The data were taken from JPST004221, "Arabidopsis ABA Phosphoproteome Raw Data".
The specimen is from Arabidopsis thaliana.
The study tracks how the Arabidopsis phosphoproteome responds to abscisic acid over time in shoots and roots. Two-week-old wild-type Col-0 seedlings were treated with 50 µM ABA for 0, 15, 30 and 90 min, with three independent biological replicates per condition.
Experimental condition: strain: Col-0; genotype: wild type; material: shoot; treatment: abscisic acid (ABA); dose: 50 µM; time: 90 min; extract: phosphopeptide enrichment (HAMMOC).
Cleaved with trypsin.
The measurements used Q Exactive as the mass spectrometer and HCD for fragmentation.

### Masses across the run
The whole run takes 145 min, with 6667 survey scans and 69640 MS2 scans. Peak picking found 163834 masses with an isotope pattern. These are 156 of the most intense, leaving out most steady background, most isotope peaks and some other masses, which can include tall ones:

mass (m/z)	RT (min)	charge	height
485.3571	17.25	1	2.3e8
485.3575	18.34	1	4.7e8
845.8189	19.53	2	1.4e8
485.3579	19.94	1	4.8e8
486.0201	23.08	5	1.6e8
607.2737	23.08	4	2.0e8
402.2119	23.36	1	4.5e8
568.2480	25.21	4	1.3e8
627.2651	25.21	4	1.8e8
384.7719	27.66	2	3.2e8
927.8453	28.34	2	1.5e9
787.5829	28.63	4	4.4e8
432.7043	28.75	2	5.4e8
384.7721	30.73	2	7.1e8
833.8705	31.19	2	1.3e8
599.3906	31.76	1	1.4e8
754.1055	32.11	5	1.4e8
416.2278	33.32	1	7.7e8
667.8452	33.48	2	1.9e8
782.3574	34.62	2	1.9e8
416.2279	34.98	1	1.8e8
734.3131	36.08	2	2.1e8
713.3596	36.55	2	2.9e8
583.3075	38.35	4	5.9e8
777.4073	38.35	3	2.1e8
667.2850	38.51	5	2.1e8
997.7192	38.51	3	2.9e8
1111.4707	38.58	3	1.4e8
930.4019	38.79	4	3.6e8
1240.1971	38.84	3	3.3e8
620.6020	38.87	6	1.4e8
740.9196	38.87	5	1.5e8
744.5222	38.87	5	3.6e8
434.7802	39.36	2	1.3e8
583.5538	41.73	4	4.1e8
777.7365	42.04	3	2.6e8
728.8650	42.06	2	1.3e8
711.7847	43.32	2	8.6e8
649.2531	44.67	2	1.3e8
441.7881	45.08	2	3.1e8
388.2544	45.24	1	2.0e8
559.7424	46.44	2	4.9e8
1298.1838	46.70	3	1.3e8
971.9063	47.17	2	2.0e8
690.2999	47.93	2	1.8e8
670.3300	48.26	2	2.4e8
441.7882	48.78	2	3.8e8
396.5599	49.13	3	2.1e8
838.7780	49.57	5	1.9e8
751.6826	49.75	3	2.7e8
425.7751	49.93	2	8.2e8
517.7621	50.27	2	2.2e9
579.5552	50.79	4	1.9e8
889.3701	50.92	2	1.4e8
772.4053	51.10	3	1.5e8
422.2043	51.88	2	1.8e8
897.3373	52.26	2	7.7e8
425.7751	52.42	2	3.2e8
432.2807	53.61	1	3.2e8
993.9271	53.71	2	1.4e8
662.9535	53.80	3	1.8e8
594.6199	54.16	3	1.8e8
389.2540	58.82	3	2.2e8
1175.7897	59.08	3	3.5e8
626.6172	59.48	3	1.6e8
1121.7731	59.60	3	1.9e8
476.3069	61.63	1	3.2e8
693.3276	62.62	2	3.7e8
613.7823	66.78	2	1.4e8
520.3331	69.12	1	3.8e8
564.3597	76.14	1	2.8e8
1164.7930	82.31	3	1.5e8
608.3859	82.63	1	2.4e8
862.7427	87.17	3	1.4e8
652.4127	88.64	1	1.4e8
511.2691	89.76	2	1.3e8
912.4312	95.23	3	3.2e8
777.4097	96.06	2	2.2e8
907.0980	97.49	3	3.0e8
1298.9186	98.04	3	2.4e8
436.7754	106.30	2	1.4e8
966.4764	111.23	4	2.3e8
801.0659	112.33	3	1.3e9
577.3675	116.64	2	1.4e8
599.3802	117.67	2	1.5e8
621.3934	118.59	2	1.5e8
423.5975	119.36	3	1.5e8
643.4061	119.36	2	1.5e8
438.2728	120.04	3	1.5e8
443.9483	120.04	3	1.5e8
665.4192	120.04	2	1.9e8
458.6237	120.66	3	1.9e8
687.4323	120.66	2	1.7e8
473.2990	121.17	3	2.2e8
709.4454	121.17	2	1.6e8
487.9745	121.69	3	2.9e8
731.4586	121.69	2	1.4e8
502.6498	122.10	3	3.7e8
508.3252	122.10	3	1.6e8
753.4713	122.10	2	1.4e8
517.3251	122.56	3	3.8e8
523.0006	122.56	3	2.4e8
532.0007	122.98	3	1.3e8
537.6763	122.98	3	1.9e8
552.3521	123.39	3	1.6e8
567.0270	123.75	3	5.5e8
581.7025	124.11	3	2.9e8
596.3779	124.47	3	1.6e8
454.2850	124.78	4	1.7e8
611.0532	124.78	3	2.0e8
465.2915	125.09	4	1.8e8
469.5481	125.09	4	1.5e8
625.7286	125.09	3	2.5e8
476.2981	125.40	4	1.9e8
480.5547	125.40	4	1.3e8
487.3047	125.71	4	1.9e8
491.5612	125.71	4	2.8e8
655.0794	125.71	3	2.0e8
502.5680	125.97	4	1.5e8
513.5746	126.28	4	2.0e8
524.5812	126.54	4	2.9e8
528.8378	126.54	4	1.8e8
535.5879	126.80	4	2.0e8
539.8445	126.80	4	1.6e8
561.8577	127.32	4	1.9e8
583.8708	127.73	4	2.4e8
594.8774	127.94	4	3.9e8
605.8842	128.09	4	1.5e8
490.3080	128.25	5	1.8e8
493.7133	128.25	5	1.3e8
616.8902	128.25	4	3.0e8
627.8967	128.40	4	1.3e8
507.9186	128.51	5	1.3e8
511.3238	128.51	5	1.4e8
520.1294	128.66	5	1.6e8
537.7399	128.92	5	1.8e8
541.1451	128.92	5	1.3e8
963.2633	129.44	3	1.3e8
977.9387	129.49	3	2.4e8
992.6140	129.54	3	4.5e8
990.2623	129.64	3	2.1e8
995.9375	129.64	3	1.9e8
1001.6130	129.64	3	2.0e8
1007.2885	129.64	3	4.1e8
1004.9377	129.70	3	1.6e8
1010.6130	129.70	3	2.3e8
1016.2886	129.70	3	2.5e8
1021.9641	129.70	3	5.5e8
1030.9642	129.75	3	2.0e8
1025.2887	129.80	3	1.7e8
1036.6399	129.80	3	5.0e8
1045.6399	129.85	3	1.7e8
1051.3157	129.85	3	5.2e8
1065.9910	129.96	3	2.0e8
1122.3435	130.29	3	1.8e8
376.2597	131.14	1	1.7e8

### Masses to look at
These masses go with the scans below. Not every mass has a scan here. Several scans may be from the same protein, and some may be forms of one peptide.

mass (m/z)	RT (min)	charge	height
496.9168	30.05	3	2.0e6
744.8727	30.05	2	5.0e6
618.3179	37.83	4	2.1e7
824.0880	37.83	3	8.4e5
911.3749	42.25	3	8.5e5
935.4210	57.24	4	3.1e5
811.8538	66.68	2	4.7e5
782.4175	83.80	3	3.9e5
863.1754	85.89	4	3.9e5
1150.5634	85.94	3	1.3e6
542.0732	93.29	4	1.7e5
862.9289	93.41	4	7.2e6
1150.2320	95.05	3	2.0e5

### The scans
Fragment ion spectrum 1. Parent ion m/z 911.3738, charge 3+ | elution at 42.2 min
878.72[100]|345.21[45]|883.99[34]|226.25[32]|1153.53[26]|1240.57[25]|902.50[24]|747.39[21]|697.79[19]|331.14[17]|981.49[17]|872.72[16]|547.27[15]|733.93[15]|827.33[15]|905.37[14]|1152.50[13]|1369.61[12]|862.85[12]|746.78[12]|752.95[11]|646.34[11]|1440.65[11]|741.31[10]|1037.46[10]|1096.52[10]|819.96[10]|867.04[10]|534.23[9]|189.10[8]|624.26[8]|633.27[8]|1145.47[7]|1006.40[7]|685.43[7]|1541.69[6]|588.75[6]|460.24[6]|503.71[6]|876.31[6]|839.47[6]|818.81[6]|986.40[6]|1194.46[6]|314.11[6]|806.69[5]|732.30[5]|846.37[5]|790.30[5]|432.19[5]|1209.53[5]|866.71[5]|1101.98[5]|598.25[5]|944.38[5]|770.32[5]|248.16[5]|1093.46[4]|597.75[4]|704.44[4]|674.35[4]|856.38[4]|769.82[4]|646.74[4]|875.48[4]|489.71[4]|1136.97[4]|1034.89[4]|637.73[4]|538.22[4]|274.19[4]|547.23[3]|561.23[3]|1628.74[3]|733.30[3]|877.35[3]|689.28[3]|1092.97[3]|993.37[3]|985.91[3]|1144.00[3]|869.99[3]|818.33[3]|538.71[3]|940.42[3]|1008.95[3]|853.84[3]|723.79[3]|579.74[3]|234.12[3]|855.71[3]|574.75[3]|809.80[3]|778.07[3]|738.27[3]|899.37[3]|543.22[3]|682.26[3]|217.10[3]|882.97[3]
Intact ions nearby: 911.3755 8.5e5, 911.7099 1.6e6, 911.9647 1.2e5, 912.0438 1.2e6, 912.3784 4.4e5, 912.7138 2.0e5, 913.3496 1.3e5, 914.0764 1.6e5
Fragment assignments: 248.16 y2+ +TK | 345.21 y3+ +P | 460.24 y4+ +D | 547.27 y5+ +S | 646.34 y6+ +V | 747.39 y7+ +T | 981.49 y9+ +AY | 1096.52 y10+ +D | 1153.53 y11+ +G | 1240.57 y12+ +S | 1369.61 y13+ +E | 1440.65 y14+ +A | 1541.69 y15+ +T | 1628.74 y16+ +S | 940.42 y18++ +NH | 1008.95 y19++ +H | 1037.46 y20++ +G | 1101.98 y21++ +E | 1152.50 y22++ +T | 1209.53 y23++ +N | 806.69 y23+++ | 855.71 y24+++ +F | 646.74 b11++ | 682.26 b12++ +A | 746.78 b13++ +E | 790.30 b14++ +S | 818.81 b15++ +G | 876.31 b16++ +D | 993.37 b18++ +AY | 1194.46 b22++ | 1092.97 y21-H2O++ | 1144.00 y22-NH3++ | 217.10 b2-H3PO4+ | 331.14 b3-H3PO4+ | 432.19 b4-H3PO4+ | 561.23 b5-H3PO4+ | 1006.40 b9-H3PO4+ | 503.71 b9-H3PO4++ | 547.23 b10-H3PO4++ | 597.75 b11-H3PO4++ | 637.73 b11-H2O++ | 633.27 b12-H3PO4++ | 697.79 b13-H3PO4++ | 738.27 b13-NH3++ | 741.31 b14-H3PO4++ | 769.82 b15-H3PO4++ | 809.80 b15-H2O++ | 827.33 b16-H3PO4++ | 862.85 b17-H3PO4++ | 944.38 b18-H3PO4++ | 1034.89 b19-H2O++ | 1145.47 b22-H3PO4++ | 878.72 p-H3PO4+++ | 905.37 p-H2O+++ | 598.25 b11-H3PO4++ M+1 | 770.32 b15-H3PO4++ M+1
Ranked matches:
#1 S(+79.97)FNTEGHNHSTAESGDAYTVSDPTK 0.98
Source protein: Amino acid permease 1 (AAP1, Q42400)

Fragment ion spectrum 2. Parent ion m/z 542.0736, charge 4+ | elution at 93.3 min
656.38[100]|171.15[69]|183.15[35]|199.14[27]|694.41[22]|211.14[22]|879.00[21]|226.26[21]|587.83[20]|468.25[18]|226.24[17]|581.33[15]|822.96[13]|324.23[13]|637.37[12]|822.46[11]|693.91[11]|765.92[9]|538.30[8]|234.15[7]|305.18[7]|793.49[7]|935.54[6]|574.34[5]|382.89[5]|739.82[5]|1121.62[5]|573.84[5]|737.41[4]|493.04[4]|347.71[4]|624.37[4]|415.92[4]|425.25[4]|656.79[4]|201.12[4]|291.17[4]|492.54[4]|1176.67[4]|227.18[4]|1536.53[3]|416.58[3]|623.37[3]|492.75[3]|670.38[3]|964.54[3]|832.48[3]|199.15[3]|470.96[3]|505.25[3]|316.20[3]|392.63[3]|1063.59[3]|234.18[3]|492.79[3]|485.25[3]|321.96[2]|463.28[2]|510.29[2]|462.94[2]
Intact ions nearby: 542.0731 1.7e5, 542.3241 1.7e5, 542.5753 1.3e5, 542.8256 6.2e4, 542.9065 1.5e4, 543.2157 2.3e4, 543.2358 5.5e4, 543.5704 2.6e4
Fragment assignments: 234.15 y2+ +SK | 305.18 y3+ +A | 468.25 y4+ +Y | 581.33 y5+ +L | 291.17 y5++ | 694.41 y6+ +L | 347.71 y6++ | 793.49 y7+ +V | 1121.62 y11+ | 737.41 y14++ +HSK | 765.92 y15++ +G | 822.46 y16++ +L | 879.00 y17++ +I | 935.54 y18++ +I | 656.38 y19+++ +P | 492.54 y19++++ | 199.14 b2+ +VV | 637.37 b13++ | 425.25 b13+++ | 171.15 a2+ | 183.15 PI-CO internal | 211.14 PI internal | 227.18 II internal | 324.23 PII internal | 822.96 y16++ M+1
Ranked matches:
#1 VVPIILGHSKGGDVVLLYASK 0.50
#2 VVPLILGHSKGGDVVLLYASK 0.50
Mass alone cannot separate the I and L versions.
Source protein: Serine aminopeptidase S33 domain-containing protein (At3g47590, A0A654FDN1)

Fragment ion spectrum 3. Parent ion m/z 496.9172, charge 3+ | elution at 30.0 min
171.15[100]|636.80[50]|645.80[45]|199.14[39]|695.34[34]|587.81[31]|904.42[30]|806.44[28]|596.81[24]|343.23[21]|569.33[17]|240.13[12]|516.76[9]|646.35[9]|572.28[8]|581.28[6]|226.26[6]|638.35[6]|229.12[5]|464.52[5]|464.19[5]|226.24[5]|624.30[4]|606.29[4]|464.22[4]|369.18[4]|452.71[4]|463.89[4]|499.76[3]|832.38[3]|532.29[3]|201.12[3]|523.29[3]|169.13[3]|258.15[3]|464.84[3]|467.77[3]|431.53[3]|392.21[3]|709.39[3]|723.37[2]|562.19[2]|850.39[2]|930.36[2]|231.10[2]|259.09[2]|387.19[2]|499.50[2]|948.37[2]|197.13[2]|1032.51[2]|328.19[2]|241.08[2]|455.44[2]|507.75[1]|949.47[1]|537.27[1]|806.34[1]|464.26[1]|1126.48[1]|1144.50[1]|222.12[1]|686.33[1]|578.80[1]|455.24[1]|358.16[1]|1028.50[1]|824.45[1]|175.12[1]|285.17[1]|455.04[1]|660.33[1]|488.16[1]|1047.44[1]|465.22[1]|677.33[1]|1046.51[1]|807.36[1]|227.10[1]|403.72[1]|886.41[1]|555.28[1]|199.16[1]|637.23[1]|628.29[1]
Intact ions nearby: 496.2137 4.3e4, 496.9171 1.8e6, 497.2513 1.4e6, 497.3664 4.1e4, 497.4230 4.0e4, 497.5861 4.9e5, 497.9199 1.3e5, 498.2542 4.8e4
Fragment assignments: 343.23 y3+ +PVK | 569.33 y5+ +PE | 285.17 y5++ | 807.36 y7+ +AS(+79.97) | 904.42 y8+ +P | 452.71 y8++ | 1032.51 y9+ +K | 516.76 y9++ | 581.28 y10++ +E | 645.80 y11++ +E | 695.34 y12++ +V | 463.89 y12+++ | 199.14 b2+ +VV | 328.19 b3+ +E | 638.35 y6-H3PO4+ | 709.39 y7-H3PO4+ | 806.44 y8-H3PO4+ | 886.41 y8-H2O+ | 403.72 y8-H3PO4++ | 467.77 y9-H3PO4++ | 507.75 y9-H2O++ | 532.29 y10-H3PO4++ | 572.28 y10-H2O++ | 596.81 y11-H3PO4++ | 636.80 y11-H2O++ | 686.33 y12-H2O++ | 171.15 a2+ | 464.26 p-H3PO4+++ | 169.13 PV-CO internal | 197.13 PV internal | 201.12 VE-CO internal | 227.10 PE internal | 229.12 VE internal | 231.10 EE-CO internal | 240.13 EK-H2O internal | 241.08 EE-H2O internal | 258.15 EK internal | 259.09 EE internal | 358.16 VEE internal | 369.18 EEK-H2O internal | 387.19 EEK internal | 464.19 KPAS(+79.97) internal | 562.19 PAS(+79.97)PE internal
Ranked matches:
#1 VVEEKPAS(+79.97)PEPVK 0.99
Source protein: Putative clathrin assembly protein At5g35200 (At5g35200, Q9LHS0)

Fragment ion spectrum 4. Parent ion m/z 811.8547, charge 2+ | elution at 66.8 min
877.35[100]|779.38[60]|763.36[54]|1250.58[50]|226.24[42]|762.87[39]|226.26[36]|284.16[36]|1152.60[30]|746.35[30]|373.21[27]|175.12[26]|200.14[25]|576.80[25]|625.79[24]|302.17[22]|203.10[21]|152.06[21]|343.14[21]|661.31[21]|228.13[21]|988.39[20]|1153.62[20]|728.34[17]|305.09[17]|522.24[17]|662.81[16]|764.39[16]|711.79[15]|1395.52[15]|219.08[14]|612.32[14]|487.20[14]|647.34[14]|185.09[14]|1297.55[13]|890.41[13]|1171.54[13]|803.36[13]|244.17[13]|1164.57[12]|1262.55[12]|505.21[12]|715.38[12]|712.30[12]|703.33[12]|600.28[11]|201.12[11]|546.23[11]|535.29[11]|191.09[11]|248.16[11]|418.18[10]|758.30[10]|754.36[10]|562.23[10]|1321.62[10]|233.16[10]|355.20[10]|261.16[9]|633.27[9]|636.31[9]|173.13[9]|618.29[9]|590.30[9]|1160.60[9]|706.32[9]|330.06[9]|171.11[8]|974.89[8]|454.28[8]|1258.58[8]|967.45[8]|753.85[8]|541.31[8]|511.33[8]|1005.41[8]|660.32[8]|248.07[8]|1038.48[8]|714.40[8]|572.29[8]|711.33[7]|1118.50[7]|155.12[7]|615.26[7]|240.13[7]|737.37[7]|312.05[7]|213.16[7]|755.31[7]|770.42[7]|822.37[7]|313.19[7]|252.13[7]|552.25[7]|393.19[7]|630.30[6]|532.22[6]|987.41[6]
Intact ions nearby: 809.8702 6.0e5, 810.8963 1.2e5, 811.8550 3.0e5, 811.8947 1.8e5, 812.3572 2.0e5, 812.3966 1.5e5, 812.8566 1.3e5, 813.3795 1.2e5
Fragment assignments: 248.16 y2+ +KT | 562.23 y4+ +S(+79.97)F | 633.27 y5+ +A | 877.35 y7+ +PM(+15.99) | 1005.41 y8+ +Q | 1118.50 y9+ +L | 1262.55 y11+ +GS | 711.79 y12++ +C(+57.02) | 755.31 y13++ +S | 201.12 b2+ +LS | 418.18 b4+ +C(+57.02)G | 505.21 b5+ +S | 618.29 b6+ +L | 746.35 b7+ +Q | 535.29 y5-H3PO4+ | 615.26 y5-H2O+ | 779.38 y7-H3PO4+ | 987.41 y8-H2O+ | 988.39 y8-NH3+ | 1164.57 y11-H3PO4+ | 662.81 y12-H3PO4++ | 706.32 y13-H3PO4++ | 343.14 b3-H2O+ | 487.20 b5-H2O+ | 600.28 b6-H2O+ | 728.34 b7-H2O+ | 173.13 a2+ | 590.30 a6+ | 762.87 p-H3PO4++ | 305.09 SC(+57.02)G internal | 758.30 PM(+15.99)AS(+79.97)FK internal | 763.36 p-H3PO4++ M+1
Ranked matches:
#1 LSC(+57.02)GSLQPM(+15.99)AS(+79.97)FKT 0.98
Source protein: Basic leucine zipper 1 (BZIP1, Q9FGX2)

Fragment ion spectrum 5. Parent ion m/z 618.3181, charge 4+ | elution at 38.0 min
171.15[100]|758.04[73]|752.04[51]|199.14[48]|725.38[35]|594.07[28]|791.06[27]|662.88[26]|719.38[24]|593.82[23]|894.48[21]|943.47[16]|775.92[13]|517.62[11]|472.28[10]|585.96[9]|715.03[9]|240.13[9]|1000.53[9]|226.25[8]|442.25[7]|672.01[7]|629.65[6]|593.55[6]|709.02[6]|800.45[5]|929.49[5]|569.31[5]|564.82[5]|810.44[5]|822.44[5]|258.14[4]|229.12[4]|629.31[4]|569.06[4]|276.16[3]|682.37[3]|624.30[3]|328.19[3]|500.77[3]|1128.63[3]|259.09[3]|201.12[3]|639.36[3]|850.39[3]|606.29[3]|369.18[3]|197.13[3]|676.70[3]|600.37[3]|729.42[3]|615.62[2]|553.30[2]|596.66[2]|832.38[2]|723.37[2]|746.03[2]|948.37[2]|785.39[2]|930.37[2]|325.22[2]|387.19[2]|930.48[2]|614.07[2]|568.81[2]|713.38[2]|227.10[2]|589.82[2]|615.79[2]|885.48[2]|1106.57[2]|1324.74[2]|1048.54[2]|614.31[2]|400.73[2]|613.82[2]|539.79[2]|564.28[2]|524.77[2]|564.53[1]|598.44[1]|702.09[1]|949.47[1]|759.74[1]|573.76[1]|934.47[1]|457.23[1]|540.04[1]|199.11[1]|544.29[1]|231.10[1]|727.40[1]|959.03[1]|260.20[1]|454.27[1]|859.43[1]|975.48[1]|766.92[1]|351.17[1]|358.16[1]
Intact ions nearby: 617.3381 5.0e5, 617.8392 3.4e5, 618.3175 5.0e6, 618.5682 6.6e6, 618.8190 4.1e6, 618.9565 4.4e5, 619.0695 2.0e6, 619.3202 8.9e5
Relative to scan 3, this peptide measures about 981.51 Da heavier. Shared peaks include scan 3's b2+ and b3+. Shifted by that mass, divided by the ion's charge: scan 3's y3+ to 1324.74 (y12+ here), y5++ to 775.92 (y14++ here), y8++ to 943.47 (y17++ here), y12+++ to 791.06 (y21+++ here).
Fragment assignments: 276.16 y2+ +EK | 472.28 y4+ +PV | 600.37 y5+ +K | 729.42 y6+ +E | 800.45 y7+ +A | 400.73 y7++ | 929.49 y8+ +E | 1000.53 y9+ +A | 500.77 y9++ | 1128.63 y10+ +K | 564.82 y10++ | 1324.74 y12+ +PV | 662.88 y12++ | 442.25 y12+++ | 727.40 y13++ +E | 775.92 y14++ +P | 517.62 y14+++ | 859.43 y15++ +S(+79.97) | 943.47 y17++ +PA | 629.31 y17+++ | 672.01 y18+++ +K | 715.03 y19+++ +E | 758.04 y20+++ +E | 791.06 y21+++ +V | 593.55 y21++++ | 199.14 b2+ +VV | 328.19 b3+ +E | 457.23 b4+ +E | 573.76 b10++ | 624.30 b17+++ | 258.14 y2-H2O+ | 454.27 y4-H2O+ | 766.92 y14-H2O++ | 810.44 y15-H3PO4++ | 894.48 y17-H3PO4++ | 934.47 y17-H2O++ | 822.44 b8-H3PO4+ | 524.77 b10-H3PO4++ | 171.15 a2+ | 593.82 p-H3PO4++++ | 613.82 p-H2O++++ | 614.07 p-NH3++++ | 197.13 PV internal | 199.11 PE-CO internal | 201.12 VE-CO internal | 227.10 PE internal | 229.12 VE internal | 231.10 EE-CO internal | 259.09 EE internal | 325.22 PVK internal | 358.16 VEE internal | 369.18 EEK-H2O internal | 387.19 EEK internal | 594.07 p-H3PO4++++ M+1 | 614.31 p-NH3++++ M+1 | 629.65 y17+++ M+1
Ranked matches:
#1 VVEEKPAS(+79.97)PEPVKAEAEKPVEK 0.99
Source protein: Putative clathrin assembly protein At5g35200 (At5g35200, Q9LHS0)

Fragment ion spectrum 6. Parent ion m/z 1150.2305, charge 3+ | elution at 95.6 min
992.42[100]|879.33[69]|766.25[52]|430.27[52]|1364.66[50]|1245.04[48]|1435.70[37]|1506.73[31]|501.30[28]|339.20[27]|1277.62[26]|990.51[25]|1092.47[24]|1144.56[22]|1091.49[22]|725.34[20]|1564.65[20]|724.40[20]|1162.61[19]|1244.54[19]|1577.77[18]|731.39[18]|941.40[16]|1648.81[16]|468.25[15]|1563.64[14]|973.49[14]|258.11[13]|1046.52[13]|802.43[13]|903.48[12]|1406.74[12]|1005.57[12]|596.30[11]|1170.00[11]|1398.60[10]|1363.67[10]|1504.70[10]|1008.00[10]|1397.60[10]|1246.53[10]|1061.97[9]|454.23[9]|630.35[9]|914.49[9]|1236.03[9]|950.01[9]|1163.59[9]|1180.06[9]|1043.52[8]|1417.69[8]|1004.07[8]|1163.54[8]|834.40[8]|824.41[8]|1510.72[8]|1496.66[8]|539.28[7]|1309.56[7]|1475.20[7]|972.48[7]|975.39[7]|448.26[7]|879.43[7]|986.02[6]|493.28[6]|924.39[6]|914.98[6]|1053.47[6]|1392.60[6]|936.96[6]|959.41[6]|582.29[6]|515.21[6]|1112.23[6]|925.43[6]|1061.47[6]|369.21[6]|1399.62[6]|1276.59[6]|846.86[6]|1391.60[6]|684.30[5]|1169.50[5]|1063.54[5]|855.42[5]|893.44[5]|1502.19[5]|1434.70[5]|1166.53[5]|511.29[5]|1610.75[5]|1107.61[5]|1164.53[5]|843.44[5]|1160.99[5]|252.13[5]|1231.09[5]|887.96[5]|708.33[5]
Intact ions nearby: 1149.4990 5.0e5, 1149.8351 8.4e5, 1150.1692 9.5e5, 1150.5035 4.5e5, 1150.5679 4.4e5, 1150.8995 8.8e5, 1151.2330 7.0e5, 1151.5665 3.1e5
Fragment assignments: 430.27 y4+ | 501.30 y5+ +A | 630.35 y6+ +E | 731.39 y7+ +T | 802.43 y8+ +A | 903.48 y9+ +T | 990.51 y10+ +S | 1363.67 y14+ | 1434.70 y15+ +A | 824.41 y18++ +AAA | 724.40 b7+ | 1005.57 b10+ +PLA | 1504.70 b15+ | 936.96 b19++ | 972.48 b20++ +A | 1008.00 b21++ +A | 1043.52 b22++ +A | 973.49 y10-NH3+ | 1417.69 y15-NH3+ | 708.33 b14-H2O++ | 1406.74 b15-H3PO4+ | 1144.56 p-NH3+++ | 369.21 APSL internal | 468.25 PLEQ internal | 511.29 PSLAAA internal | 539.28 PLEQA internal
Ranked matches:
#1 GKPLEQAPLAS(+79.97)SSSAPSLAAAASNATSTATEAPSVK 0.30
#2 GKPLEQAPLASS(+79.97)SSAPSLAAAASNATSTATEAPSVK 0.20
#3 GKPLEQAPLASSS(+79.97)SAPSLAAAASNATSTATEAPSVK 0.20
#4 GKPLEQAPLASSSS(+79.97)APSLAAAASNATSTATEAPSVK 0.15
The site of the modification is ambiguous.
Source protein: Kinase family with ARM repeat domain-containing protein (CTEXP, F4II29)

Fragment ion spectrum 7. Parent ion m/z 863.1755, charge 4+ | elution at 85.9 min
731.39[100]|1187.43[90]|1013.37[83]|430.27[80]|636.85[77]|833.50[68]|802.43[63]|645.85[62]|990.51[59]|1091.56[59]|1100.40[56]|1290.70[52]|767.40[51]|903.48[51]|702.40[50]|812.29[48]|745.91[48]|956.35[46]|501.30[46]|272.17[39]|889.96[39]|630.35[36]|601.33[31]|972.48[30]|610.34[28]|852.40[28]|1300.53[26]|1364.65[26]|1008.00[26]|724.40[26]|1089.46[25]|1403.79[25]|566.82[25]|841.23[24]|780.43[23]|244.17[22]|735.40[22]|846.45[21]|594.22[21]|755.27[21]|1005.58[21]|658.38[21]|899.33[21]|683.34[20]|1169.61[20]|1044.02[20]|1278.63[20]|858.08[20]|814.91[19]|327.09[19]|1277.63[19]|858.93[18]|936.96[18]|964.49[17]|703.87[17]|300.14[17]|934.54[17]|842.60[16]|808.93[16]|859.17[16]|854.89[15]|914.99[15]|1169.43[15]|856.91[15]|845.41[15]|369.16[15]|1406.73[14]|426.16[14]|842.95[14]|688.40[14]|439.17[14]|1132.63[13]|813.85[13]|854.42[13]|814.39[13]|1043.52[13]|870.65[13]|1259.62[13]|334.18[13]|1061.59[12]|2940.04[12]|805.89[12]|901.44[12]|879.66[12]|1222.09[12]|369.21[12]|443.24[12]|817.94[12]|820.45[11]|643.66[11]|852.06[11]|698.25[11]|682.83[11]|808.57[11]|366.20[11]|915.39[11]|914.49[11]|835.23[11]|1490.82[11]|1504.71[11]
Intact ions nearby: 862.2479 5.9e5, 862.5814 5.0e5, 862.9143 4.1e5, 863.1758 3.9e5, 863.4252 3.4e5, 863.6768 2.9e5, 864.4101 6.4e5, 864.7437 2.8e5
Fragment assignments: 430.27 y4+ | 501.30 y5+ +A | 630.35 y6+ +E | 731.39 y7+ +T | 366.20 y7++ | 802.43 y8+ +A | 903.48 y9+ +T | 990.51 y10+ +S | 1091.56 y11+ +T | 1277.63 y13+ +N(+0.98)A | 1364.65 y14+ +S | 682.83 y14++ | 724.40 b7+ | 934.54 b9+ +PL | 1005.58 b10+ +A | 1259.62 b12+ +S(+79.97)S | 1504.71 b15+ +SSA | 901.44 b18++ +PSL | 936.96 b19++ +A | 972.48 b20++ +A | 1008.00 b21++ +A | 1043.52 b22++ +A | 443.24 y9-H2O++ | 964.49 y21-H2O++ | 1044.02 y23-NH3++ | 1406.73 b15-H3PO4+ | 703.87 b15-H3PO4++ | 1222.09 b26-NH3++ | 858.93 p-NH3++++ | 369.21 APSL internal | 859.17 p-NH3++++ M+1 | 1278.63 y13+ M+1
Ranked matches:
#1 GKPLEQAPLAS(+79.97)SSSAPSLAAAASN(+0.98)ATSTATEAPSVK 0.90
Source protein: Kinase family with ARM repeat domain-containing protein (CTEXP, F4II29)

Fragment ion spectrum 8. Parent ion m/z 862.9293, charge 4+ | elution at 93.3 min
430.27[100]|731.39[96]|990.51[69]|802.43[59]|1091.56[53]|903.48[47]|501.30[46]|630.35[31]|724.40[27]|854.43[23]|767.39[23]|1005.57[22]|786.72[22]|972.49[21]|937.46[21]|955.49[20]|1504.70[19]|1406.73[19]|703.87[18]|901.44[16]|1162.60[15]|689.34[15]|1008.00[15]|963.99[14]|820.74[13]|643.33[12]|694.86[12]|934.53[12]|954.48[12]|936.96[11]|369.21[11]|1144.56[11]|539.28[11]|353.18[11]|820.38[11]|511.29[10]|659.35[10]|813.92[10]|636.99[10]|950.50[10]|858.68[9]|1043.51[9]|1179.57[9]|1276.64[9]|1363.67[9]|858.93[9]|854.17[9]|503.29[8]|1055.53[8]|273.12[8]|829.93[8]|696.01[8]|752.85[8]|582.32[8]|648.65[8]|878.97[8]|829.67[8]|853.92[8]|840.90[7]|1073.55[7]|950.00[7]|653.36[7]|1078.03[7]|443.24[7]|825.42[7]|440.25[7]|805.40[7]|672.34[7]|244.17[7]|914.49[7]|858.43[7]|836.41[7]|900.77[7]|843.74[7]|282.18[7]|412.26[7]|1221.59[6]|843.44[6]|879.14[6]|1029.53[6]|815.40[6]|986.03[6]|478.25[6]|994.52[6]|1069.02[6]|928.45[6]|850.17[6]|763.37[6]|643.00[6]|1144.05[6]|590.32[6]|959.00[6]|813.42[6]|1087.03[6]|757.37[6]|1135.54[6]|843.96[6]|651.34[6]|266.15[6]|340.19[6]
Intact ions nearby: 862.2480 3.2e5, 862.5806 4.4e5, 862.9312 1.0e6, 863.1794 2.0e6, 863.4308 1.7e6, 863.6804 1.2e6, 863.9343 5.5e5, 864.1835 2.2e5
Against scan 7, this peptide measures about 0.98 Da lighter. Shared peaks include that scan's y4+, y5+, y6+, y7+, y8+, y9+, y10+ and y11+. Shifted by that mass: that scan's y13+ to 1276.64, y14+ to 1363.67.
Fragment assignments: 430.27 y4+ | 501.30 y5+ +A | 630.35 y6+ +E | 731.39 y7+ +T | 802.43 y8+ +A | 903.48 y9+ +T | 990.51 y10+ +S | 1091.56 y11+ +T | 1162.60 y12+ +A | 1276.64 y13+ +N | 1363.67 y14+ +S | 1135.54 y24++ | 653.36 b6+ | 724.40 b7+ +A | 934.53 b9+ +PL | 1005.57 b10+ +A | 503.29 b10++ | 590.32 b12++ +SS | 1504.70 b15+ +S(+79.97)SA | 752.85 b15++ | 901.44 b18++ +PSL | 936.96 b19++ +A | 972.49 b20++ +A | 1008.00 b21++ +A | 1043.51 b22++ +A | 1087.03 b23++ +S | 1144.05 b24++ +N | 1179.57 b25++ +A | 412.26 y4-H2O+ | 443.24 y9-H2O++ | 1073.55 y11-H2O+ | 815.40 y18-H2O++ | 963.99 y21-H2O++ | 266.15 b3-NH3+ | 1406.73 b15-H3PO4+ | 703.87 b15-H3PO4++ | 928.45 b19-NH3++ | 959.00 b21-H3PO4++ | 994.52 b22-H3PO4++ | 1078.03 b23-H2O++ | 1221.59 b26-NH3++ | 858.43 p-H2O++++ | 858.68 p-NH3++++ | 273.12 ASN internal | 282.18 APL internal | 340.19 PLE internal | 369.21 PLAS internal | 440.25 PSLAA internal | 511.29 PSLAAA internal | 539.28 PLEQA internal | 858.93 p-NH3++++ M+1 | 937.46 b19++ M+1 | 1144.56 b24++ M+1
Ranked matches:
#1 GKPLEQAPLASSS(+79.97)SAPSLAAAASNATSTATEAPSVK 0.55
#2 GKPLEQAPLASSSS(+79.97)APSLAAAASNATSTATEAPSVK 0.15
#3 GKPLEQAPLAS(+79.97)SSSAPSLAAAASNATSTATEAPSVK 0.15
#4 GKPLEQAPLASS(+79.97)SSAPSLAAAASNATSTATEAPSVK 0.10
The site of the modification is ambiguous.
Source protein: Kinase family with ARM repeat domain-containing protein (CTEXP, F4II29)

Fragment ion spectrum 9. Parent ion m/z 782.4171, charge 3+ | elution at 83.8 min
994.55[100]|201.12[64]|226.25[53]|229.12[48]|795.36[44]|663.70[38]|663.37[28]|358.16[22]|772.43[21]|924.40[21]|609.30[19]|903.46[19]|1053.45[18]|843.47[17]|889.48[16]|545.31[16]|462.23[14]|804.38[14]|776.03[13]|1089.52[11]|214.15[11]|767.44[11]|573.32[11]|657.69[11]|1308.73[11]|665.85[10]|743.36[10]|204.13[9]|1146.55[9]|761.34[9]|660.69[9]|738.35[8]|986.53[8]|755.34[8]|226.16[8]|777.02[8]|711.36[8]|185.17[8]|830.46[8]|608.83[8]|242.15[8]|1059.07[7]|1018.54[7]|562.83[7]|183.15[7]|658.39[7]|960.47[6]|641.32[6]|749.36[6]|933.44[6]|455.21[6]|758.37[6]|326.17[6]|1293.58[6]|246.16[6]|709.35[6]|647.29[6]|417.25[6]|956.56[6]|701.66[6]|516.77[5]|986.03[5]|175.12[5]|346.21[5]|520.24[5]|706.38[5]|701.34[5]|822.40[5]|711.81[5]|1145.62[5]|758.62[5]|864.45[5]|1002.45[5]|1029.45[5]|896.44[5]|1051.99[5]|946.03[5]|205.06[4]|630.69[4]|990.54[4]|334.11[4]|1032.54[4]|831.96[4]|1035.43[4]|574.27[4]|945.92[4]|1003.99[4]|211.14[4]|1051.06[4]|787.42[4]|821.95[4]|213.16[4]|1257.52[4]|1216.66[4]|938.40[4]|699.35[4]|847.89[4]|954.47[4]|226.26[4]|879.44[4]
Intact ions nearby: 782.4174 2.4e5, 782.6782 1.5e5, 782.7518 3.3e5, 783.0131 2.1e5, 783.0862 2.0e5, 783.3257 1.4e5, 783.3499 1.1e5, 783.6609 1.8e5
Fragment assignments: 346.21 y3+ +AQK | 417.25 y4+ +A | 545.31 y5+ +Q | 658.39 y6+ +I | 772.43 y7+ +N | 843.47 y8+ +A | 956.56 y9+ +L | 562.83 y11++ +PA | 1308.73 y13+ +PS | 767.44 y15++ +PK | 831.96 y16++ +E | 889.48 y17++ +D | 994.55 y19++ +PL | 663.37 y19+++ | 1059.07 y20++ +E | 706.38 y20+++ | 229.12 b2+ +DL | 358.16 b3+ +E | 455.21 b4+ +P | 787.42 b15++ | 986.03 y19-NH3++ | 201.12 a2+ | 326.17 PLD internal | 663.70 y19+++ M+1 | 986.53 y19-NH3++ M+1
Ranked matches:
#1 DLEPLDEPKPSPALANIQAAQK 0.99
Source protein: Kinase family with ARM repeat domain-containing protein (CTEXP, F4II29)

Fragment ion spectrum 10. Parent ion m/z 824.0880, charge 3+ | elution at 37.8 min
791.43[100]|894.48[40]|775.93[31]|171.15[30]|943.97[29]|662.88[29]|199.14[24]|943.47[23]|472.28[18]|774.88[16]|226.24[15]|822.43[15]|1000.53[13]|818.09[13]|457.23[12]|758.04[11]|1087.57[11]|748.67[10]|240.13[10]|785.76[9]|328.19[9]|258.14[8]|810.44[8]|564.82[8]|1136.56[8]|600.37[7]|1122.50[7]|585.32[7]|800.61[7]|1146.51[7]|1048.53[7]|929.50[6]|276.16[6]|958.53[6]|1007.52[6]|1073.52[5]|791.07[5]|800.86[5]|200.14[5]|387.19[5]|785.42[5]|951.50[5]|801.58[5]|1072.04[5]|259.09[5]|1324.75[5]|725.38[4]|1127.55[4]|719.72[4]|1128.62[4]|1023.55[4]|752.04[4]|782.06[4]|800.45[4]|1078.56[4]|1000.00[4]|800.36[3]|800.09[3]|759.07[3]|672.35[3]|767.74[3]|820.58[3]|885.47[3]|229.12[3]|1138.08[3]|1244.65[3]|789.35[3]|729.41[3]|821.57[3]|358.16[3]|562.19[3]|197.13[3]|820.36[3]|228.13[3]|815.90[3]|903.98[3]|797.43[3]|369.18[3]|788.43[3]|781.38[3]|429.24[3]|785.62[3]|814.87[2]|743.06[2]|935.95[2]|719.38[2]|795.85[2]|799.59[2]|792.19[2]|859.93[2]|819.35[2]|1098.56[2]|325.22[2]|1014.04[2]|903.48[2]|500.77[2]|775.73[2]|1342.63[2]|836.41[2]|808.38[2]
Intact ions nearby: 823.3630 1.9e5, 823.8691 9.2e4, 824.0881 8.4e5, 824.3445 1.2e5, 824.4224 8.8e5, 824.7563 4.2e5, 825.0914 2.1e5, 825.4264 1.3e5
Same neutral mass as scan 5, at another charge and at about the same time. Recurring here: that scan's y9++, y10+, y10++, y12+, y12++, y14++, y17++ and y20+++.
Fragment assignments: 276.16 y2+ +EK | 472.28 y4+ +PV | 600.37 y5+ +K | 729.41 y6+ +E | 800.45 y7+ +A | 929.50 y8+ +E | 1000.53 y9+ +A | 500.77 y9++ | 1128.62 y10+ +K | 564.82 y10++ | 1324.75 y12+ +PV | 662.88 y12++ | 775.93 y14++ +PE | 943.47 y17++ +PAS(+79.97) | 1007.52 y18++ +K | 1072.04 y19++ +E | 1136.56 y20++ +E | 758.04 y20+++ | 199.14 b2+ +VV | 328.19 b3+ +E | 457.23 b4+ +E | 585.32 b5+ +K | 1146.51 b10+ | 1342.63 b12+ +PV | 935.95 b17++ | 1000.00 b18++ +K | 258.14 y2-H2O+ | 810.44 y15-H3PO4++ | 894.48 y17-H3PO4++ | 958.53 y18-H3PO4++ | 1087.57 y20-H3PO4++ | 1127.55 y20-H2O++ | 822.43 b8-H3PO4+ | 1244.65 b12-H3PO4+ | 171.15 a2+ | 429.24 a4+ | 791.43 p-H3PO4+++ | 818.09 p-H2O+++ | 197.13 PV internal | 200.14 KA internal | 229.12 VE internal | 259.09 EE internal | 325.22 PVK internal | 358.16 VEE internal | 369.18 EEK-H2O internal | 387.19 EEK internal | 562.19 PAS(+79.97)PE internal | 943.97 y17++ M+1
Ranked matches:
#1 VVEEKPAS(+79.97)PEPVKAEAEKPVEK 0.99
Source protein: Putative clathrin assembly protein At5g35200 (At5g35200, Q9LHS0)

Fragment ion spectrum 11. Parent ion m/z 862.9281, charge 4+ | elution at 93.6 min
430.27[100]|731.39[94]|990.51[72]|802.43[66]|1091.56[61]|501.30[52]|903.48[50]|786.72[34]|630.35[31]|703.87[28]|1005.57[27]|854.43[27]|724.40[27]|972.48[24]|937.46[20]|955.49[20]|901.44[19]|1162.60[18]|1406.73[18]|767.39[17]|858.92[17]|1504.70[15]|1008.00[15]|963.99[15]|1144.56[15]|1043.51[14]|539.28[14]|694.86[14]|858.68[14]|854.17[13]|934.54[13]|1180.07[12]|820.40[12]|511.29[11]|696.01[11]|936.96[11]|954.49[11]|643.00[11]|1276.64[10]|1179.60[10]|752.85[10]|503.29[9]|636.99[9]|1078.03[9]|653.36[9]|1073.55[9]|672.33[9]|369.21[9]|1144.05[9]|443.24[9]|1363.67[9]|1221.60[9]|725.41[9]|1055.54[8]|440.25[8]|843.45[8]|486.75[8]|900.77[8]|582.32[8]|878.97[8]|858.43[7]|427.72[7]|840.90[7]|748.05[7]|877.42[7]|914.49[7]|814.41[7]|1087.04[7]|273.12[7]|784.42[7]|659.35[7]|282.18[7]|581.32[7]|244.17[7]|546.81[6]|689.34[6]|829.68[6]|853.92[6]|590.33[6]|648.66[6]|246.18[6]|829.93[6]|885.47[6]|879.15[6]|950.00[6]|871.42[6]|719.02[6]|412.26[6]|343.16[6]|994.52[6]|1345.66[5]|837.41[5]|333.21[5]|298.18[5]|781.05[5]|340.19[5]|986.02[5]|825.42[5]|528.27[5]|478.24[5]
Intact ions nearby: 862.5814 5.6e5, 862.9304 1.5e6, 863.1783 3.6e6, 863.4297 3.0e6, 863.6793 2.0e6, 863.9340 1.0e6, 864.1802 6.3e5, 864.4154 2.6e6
Fragment assignments: 246.18 y2+ +VK | 333.21 y3+ +S | 430.27 y4+ +P | 501.30 y5+ +A | 630.35 y6+ +E | 731.39 y7+ +T | 802.43 y8+ +A | 903.48 y9+ +T | 990.51 y10+ +S | 1091.56 y11+ +T | 1162.60 y12+ +A | 1276.64 y13+ +N | 1363.67 y14+ +S | 653.36 b6+ | 724.40 b7+ +A | 934.54 b9+ +PL | 1005.57 b10+ +A | 503.29 b10++ | 546.81 b11++ +S | 1504.70 b15+ | 752.85 b15++ | 901.44 b18++ +PSL | 936.96 b19++ +A | 972.48 b20++ +A | 1008.00 b21++ +A | 1043.51 b22++ +A | 1087.04 b23++ +S | 1144.05 b24++ +N | 412.26 y4-H2O+ | 784.42 y8-H2O+ | 885.47 y9-H2O+ | 443.24 y9-H2O++ | 486.75 y10-H2O++ | 1073.55 y11-H2O+ | 1345.66 y14-H2O+ | 963.99 y21-H2O++ | 581.32 b12-H3PO4++ | 1406.73 b15-H3PO4+ | 703.87 b15-H3PO4++ | 1078.03 b23-H2O++ | 858.43 p-H2O++++ | 858.68 p-NH3++++ | 273.12 ASN internal | 282.18 APL internal | 298.18 PSL internal | 340.19 PLE internal | 343.16 SSAP internal | 369.21 PLAS internal | 440.25 PSLAA internal | 511.29 PSLAAA internal | 539.28 PLEQA internal | 858.92 p-NH3++++ M+1 | 937.46 b19++ M+1 | 1144.56 b24++ M+1
Ranked matches:
#1 GKPLEQAPLASS(+79.97)SSAPSLAAAASNATSTATEAPSVK 0.35
#2 GKPLEQAPLASSS(+79.97)SAPSLAAAASNATSTATEAPSVK 0.35
#3 GKPLEQAPLAS(+79.97)SSSAPSLAAAASNATSTATEAPSVK 0.15
#4 GKPLEQAPLASSSS(+79.97)APSLAAAASNATSTATEAPSVK 0.10
The site of the modification is ambiguous.
Source protein: Kinase family with ARM repeat domain-containing protein (CTEXP, F4II29)

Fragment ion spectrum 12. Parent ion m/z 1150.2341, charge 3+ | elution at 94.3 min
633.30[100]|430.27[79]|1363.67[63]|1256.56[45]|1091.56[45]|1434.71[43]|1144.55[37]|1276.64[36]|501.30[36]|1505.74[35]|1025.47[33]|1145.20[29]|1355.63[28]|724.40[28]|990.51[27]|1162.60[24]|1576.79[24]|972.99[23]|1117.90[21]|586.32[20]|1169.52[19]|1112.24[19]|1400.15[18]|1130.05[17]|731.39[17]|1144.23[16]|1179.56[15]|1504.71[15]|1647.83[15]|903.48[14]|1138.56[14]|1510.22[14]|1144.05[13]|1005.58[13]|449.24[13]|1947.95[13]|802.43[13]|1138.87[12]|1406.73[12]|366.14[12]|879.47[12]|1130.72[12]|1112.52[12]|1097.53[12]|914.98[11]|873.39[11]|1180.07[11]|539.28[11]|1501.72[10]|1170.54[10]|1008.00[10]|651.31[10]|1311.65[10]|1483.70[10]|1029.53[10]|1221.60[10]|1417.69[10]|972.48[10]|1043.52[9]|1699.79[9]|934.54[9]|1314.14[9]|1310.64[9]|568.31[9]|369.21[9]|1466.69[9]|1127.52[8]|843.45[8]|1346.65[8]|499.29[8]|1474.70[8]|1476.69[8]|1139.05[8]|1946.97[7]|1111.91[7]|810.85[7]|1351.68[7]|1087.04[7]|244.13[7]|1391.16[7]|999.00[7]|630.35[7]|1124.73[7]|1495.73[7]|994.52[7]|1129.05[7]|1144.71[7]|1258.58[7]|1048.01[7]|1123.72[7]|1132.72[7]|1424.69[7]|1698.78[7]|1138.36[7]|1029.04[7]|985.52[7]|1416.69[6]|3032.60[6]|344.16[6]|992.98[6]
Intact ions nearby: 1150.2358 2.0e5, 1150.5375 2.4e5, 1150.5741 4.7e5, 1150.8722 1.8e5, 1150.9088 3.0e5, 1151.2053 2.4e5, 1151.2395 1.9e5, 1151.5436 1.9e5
Fragment assignments: 430.27 y4+ | 501.30 y5+ +A | 630.35 y6+ +E | 731.39 y7+ +T | 802.43 y8+ +A | 903.48 y9+ +T | 990.51 y10+ +S | 1091.56 y11+ +T | 1162.60 y12+ +A | 1276.64 y13+ +N | 1363.67 y14+ +S | 1434.71 y15+ +A | 1505.74 y16+ +A | 1576.79 y17+ +A | 1647.83 y18+ +A | 972.99 y21++ +PSL | 724.40 b7+ | 934.54 b9+ +PL | 1005.58 b10+ +A | 1504.71 b15+ | 972.48 b20++ | 1008.00 b21++ +A | 1043.52 b22++ +A | 1087.04 b23++ +S | 1144.05 b24++ +N | 1474.70 b31++ | 1510.22 b32++ +A | 1346.65 y14-NH3+ | 1416.69 y15-H2O+ | 1417.69 y15-NH3+ | 1130.05 y25-H3PO4++ | 1406.73 b15-H3PO4+ | 999.00 b21-H2O++ | 994.52 b22-H3PO4++ | 1221.60 b26-NH3++ | 1501.72 b32-NH3++ | 1144.23 p-H2O+++ | 1144.55 p-NH3+++ | 344.16 AASN internal | 369.21 PLAS internal | 539.28 PLEQA internal
Ranked matches:
#1 GKPLEQAPLASSSS(+79.97)APSLAAAASNATSTATEAPSVK 0.40
#2 GKPLEQAPLAS(+79.97)SSSAPSLAAAASNATSTATEAPSVK 0.25
#3 GKPLEQAPLASSS(+79.97)SAPSLAAAASNATSTATEAPSVK 0.15
#4 GKPLEQAPLASS(+79.97)SSAPSLAAAASNATSTATEAPSVK 0.15
The site of the modification is ambiguous.
Source protein: Kinase family with ARM repeat domain-containing protein (CTEXP, F4II29)

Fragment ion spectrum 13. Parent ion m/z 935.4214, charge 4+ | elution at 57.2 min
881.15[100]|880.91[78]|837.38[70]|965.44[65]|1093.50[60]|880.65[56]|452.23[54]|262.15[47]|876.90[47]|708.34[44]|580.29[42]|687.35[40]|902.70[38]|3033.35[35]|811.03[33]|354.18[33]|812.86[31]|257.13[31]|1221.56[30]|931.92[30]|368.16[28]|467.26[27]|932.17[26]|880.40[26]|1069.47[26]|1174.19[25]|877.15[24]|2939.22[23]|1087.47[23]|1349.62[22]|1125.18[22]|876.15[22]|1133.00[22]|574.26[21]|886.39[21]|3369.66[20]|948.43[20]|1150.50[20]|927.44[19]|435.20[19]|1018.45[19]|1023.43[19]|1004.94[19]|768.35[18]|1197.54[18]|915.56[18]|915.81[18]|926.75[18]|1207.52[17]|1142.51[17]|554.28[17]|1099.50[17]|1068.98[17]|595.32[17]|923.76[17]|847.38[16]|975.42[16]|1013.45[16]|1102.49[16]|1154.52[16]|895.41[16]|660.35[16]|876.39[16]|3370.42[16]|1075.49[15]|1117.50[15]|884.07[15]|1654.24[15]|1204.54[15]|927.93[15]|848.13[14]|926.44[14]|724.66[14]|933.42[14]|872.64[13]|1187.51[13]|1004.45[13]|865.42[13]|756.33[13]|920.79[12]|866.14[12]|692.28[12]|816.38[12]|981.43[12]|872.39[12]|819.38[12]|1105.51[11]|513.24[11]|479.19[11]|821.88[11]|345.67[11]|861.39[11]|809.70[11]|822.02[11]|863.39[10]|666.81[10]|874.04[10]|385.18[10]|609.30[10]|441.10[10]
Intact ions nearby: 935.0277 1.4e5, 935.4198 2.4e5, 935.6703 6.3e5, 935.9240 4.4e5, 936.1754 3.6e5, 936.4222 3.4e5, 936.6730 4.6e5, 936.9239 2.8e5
Fragment assignments: -
Ranked matches: no confident match

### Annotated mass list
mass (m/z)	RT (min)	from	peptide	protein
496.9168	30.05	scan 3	VVEEKPAS(+79.97)PEPVK	At5g35200
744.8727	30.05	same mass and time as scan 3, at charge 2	VVEEKPAS(+79.97)PEPVK	At5g35200
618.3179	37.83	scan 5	VVEEKPAS(+79.97)PEPVKAEAEKPVEK	At5g35200
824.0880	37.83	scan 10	VVEEKPAS(+79.97)PEPVKAEAEKPVEK	At5g35200
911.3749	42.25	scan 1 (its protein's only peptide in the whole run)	S(+79.97)FNTEGHNHSTAESGDAYTVSDPTK	AAP1 (rests on one peptide)
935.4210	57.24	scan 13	unknown	-
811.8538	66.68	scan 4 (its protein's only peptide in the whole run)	LSC(+57.02)GSLQPM(+15.99)AS(+79.97)FKT	BZIP1 (rests on one peptide)
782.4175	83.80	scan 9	DLEPLDEPKPSPALANIQAAQK	CTEXP
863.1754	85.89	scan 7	GKPLEQAPLAS(+79.97)SSSAPSLAAAASN(+0.98)ATSTATEAPSVK	CTEXP
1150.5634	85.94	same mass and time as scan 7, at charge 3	GKPLEQAPLAS(+79.97)SSSAPSLAAAASN(+0.98)ATSTATEAPSVK	CTEXP
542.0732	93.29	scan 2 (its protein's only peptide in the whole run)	VVPIILGHSKGGDVVLLYASK (I or L uncertain)	Serine aminopeptidase S33 domain-containing protein (A0A654FDN1) (rests on one peptide)
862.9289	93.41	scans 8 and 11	GKPLEQAPLASSS(+79.97)SAPSLAAAASNATSTATEAPSVK (site uncertain)	CTEXP
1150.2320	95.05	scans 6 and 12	GKPLEQAPLASSSS(+79.97)APSLAAAASNATSTATEAPSVK (site uncertain)	CTEXP

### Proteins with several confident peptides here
- Scans 3, 5 and 10: 2 peptides of Putative clathrin assembly protein At5g35200 (At5g35200, Q9LHS0). These scans cover residues 335-356 of its 544 residues.
- Scans 6, 7, 8, 9, 11 and 12: 2 peptides of Kinase family with ARM repeat domain-containing protein (CTEXP, F4II29). These scans cover residues 592-627 and 672-693 of its 798 residues.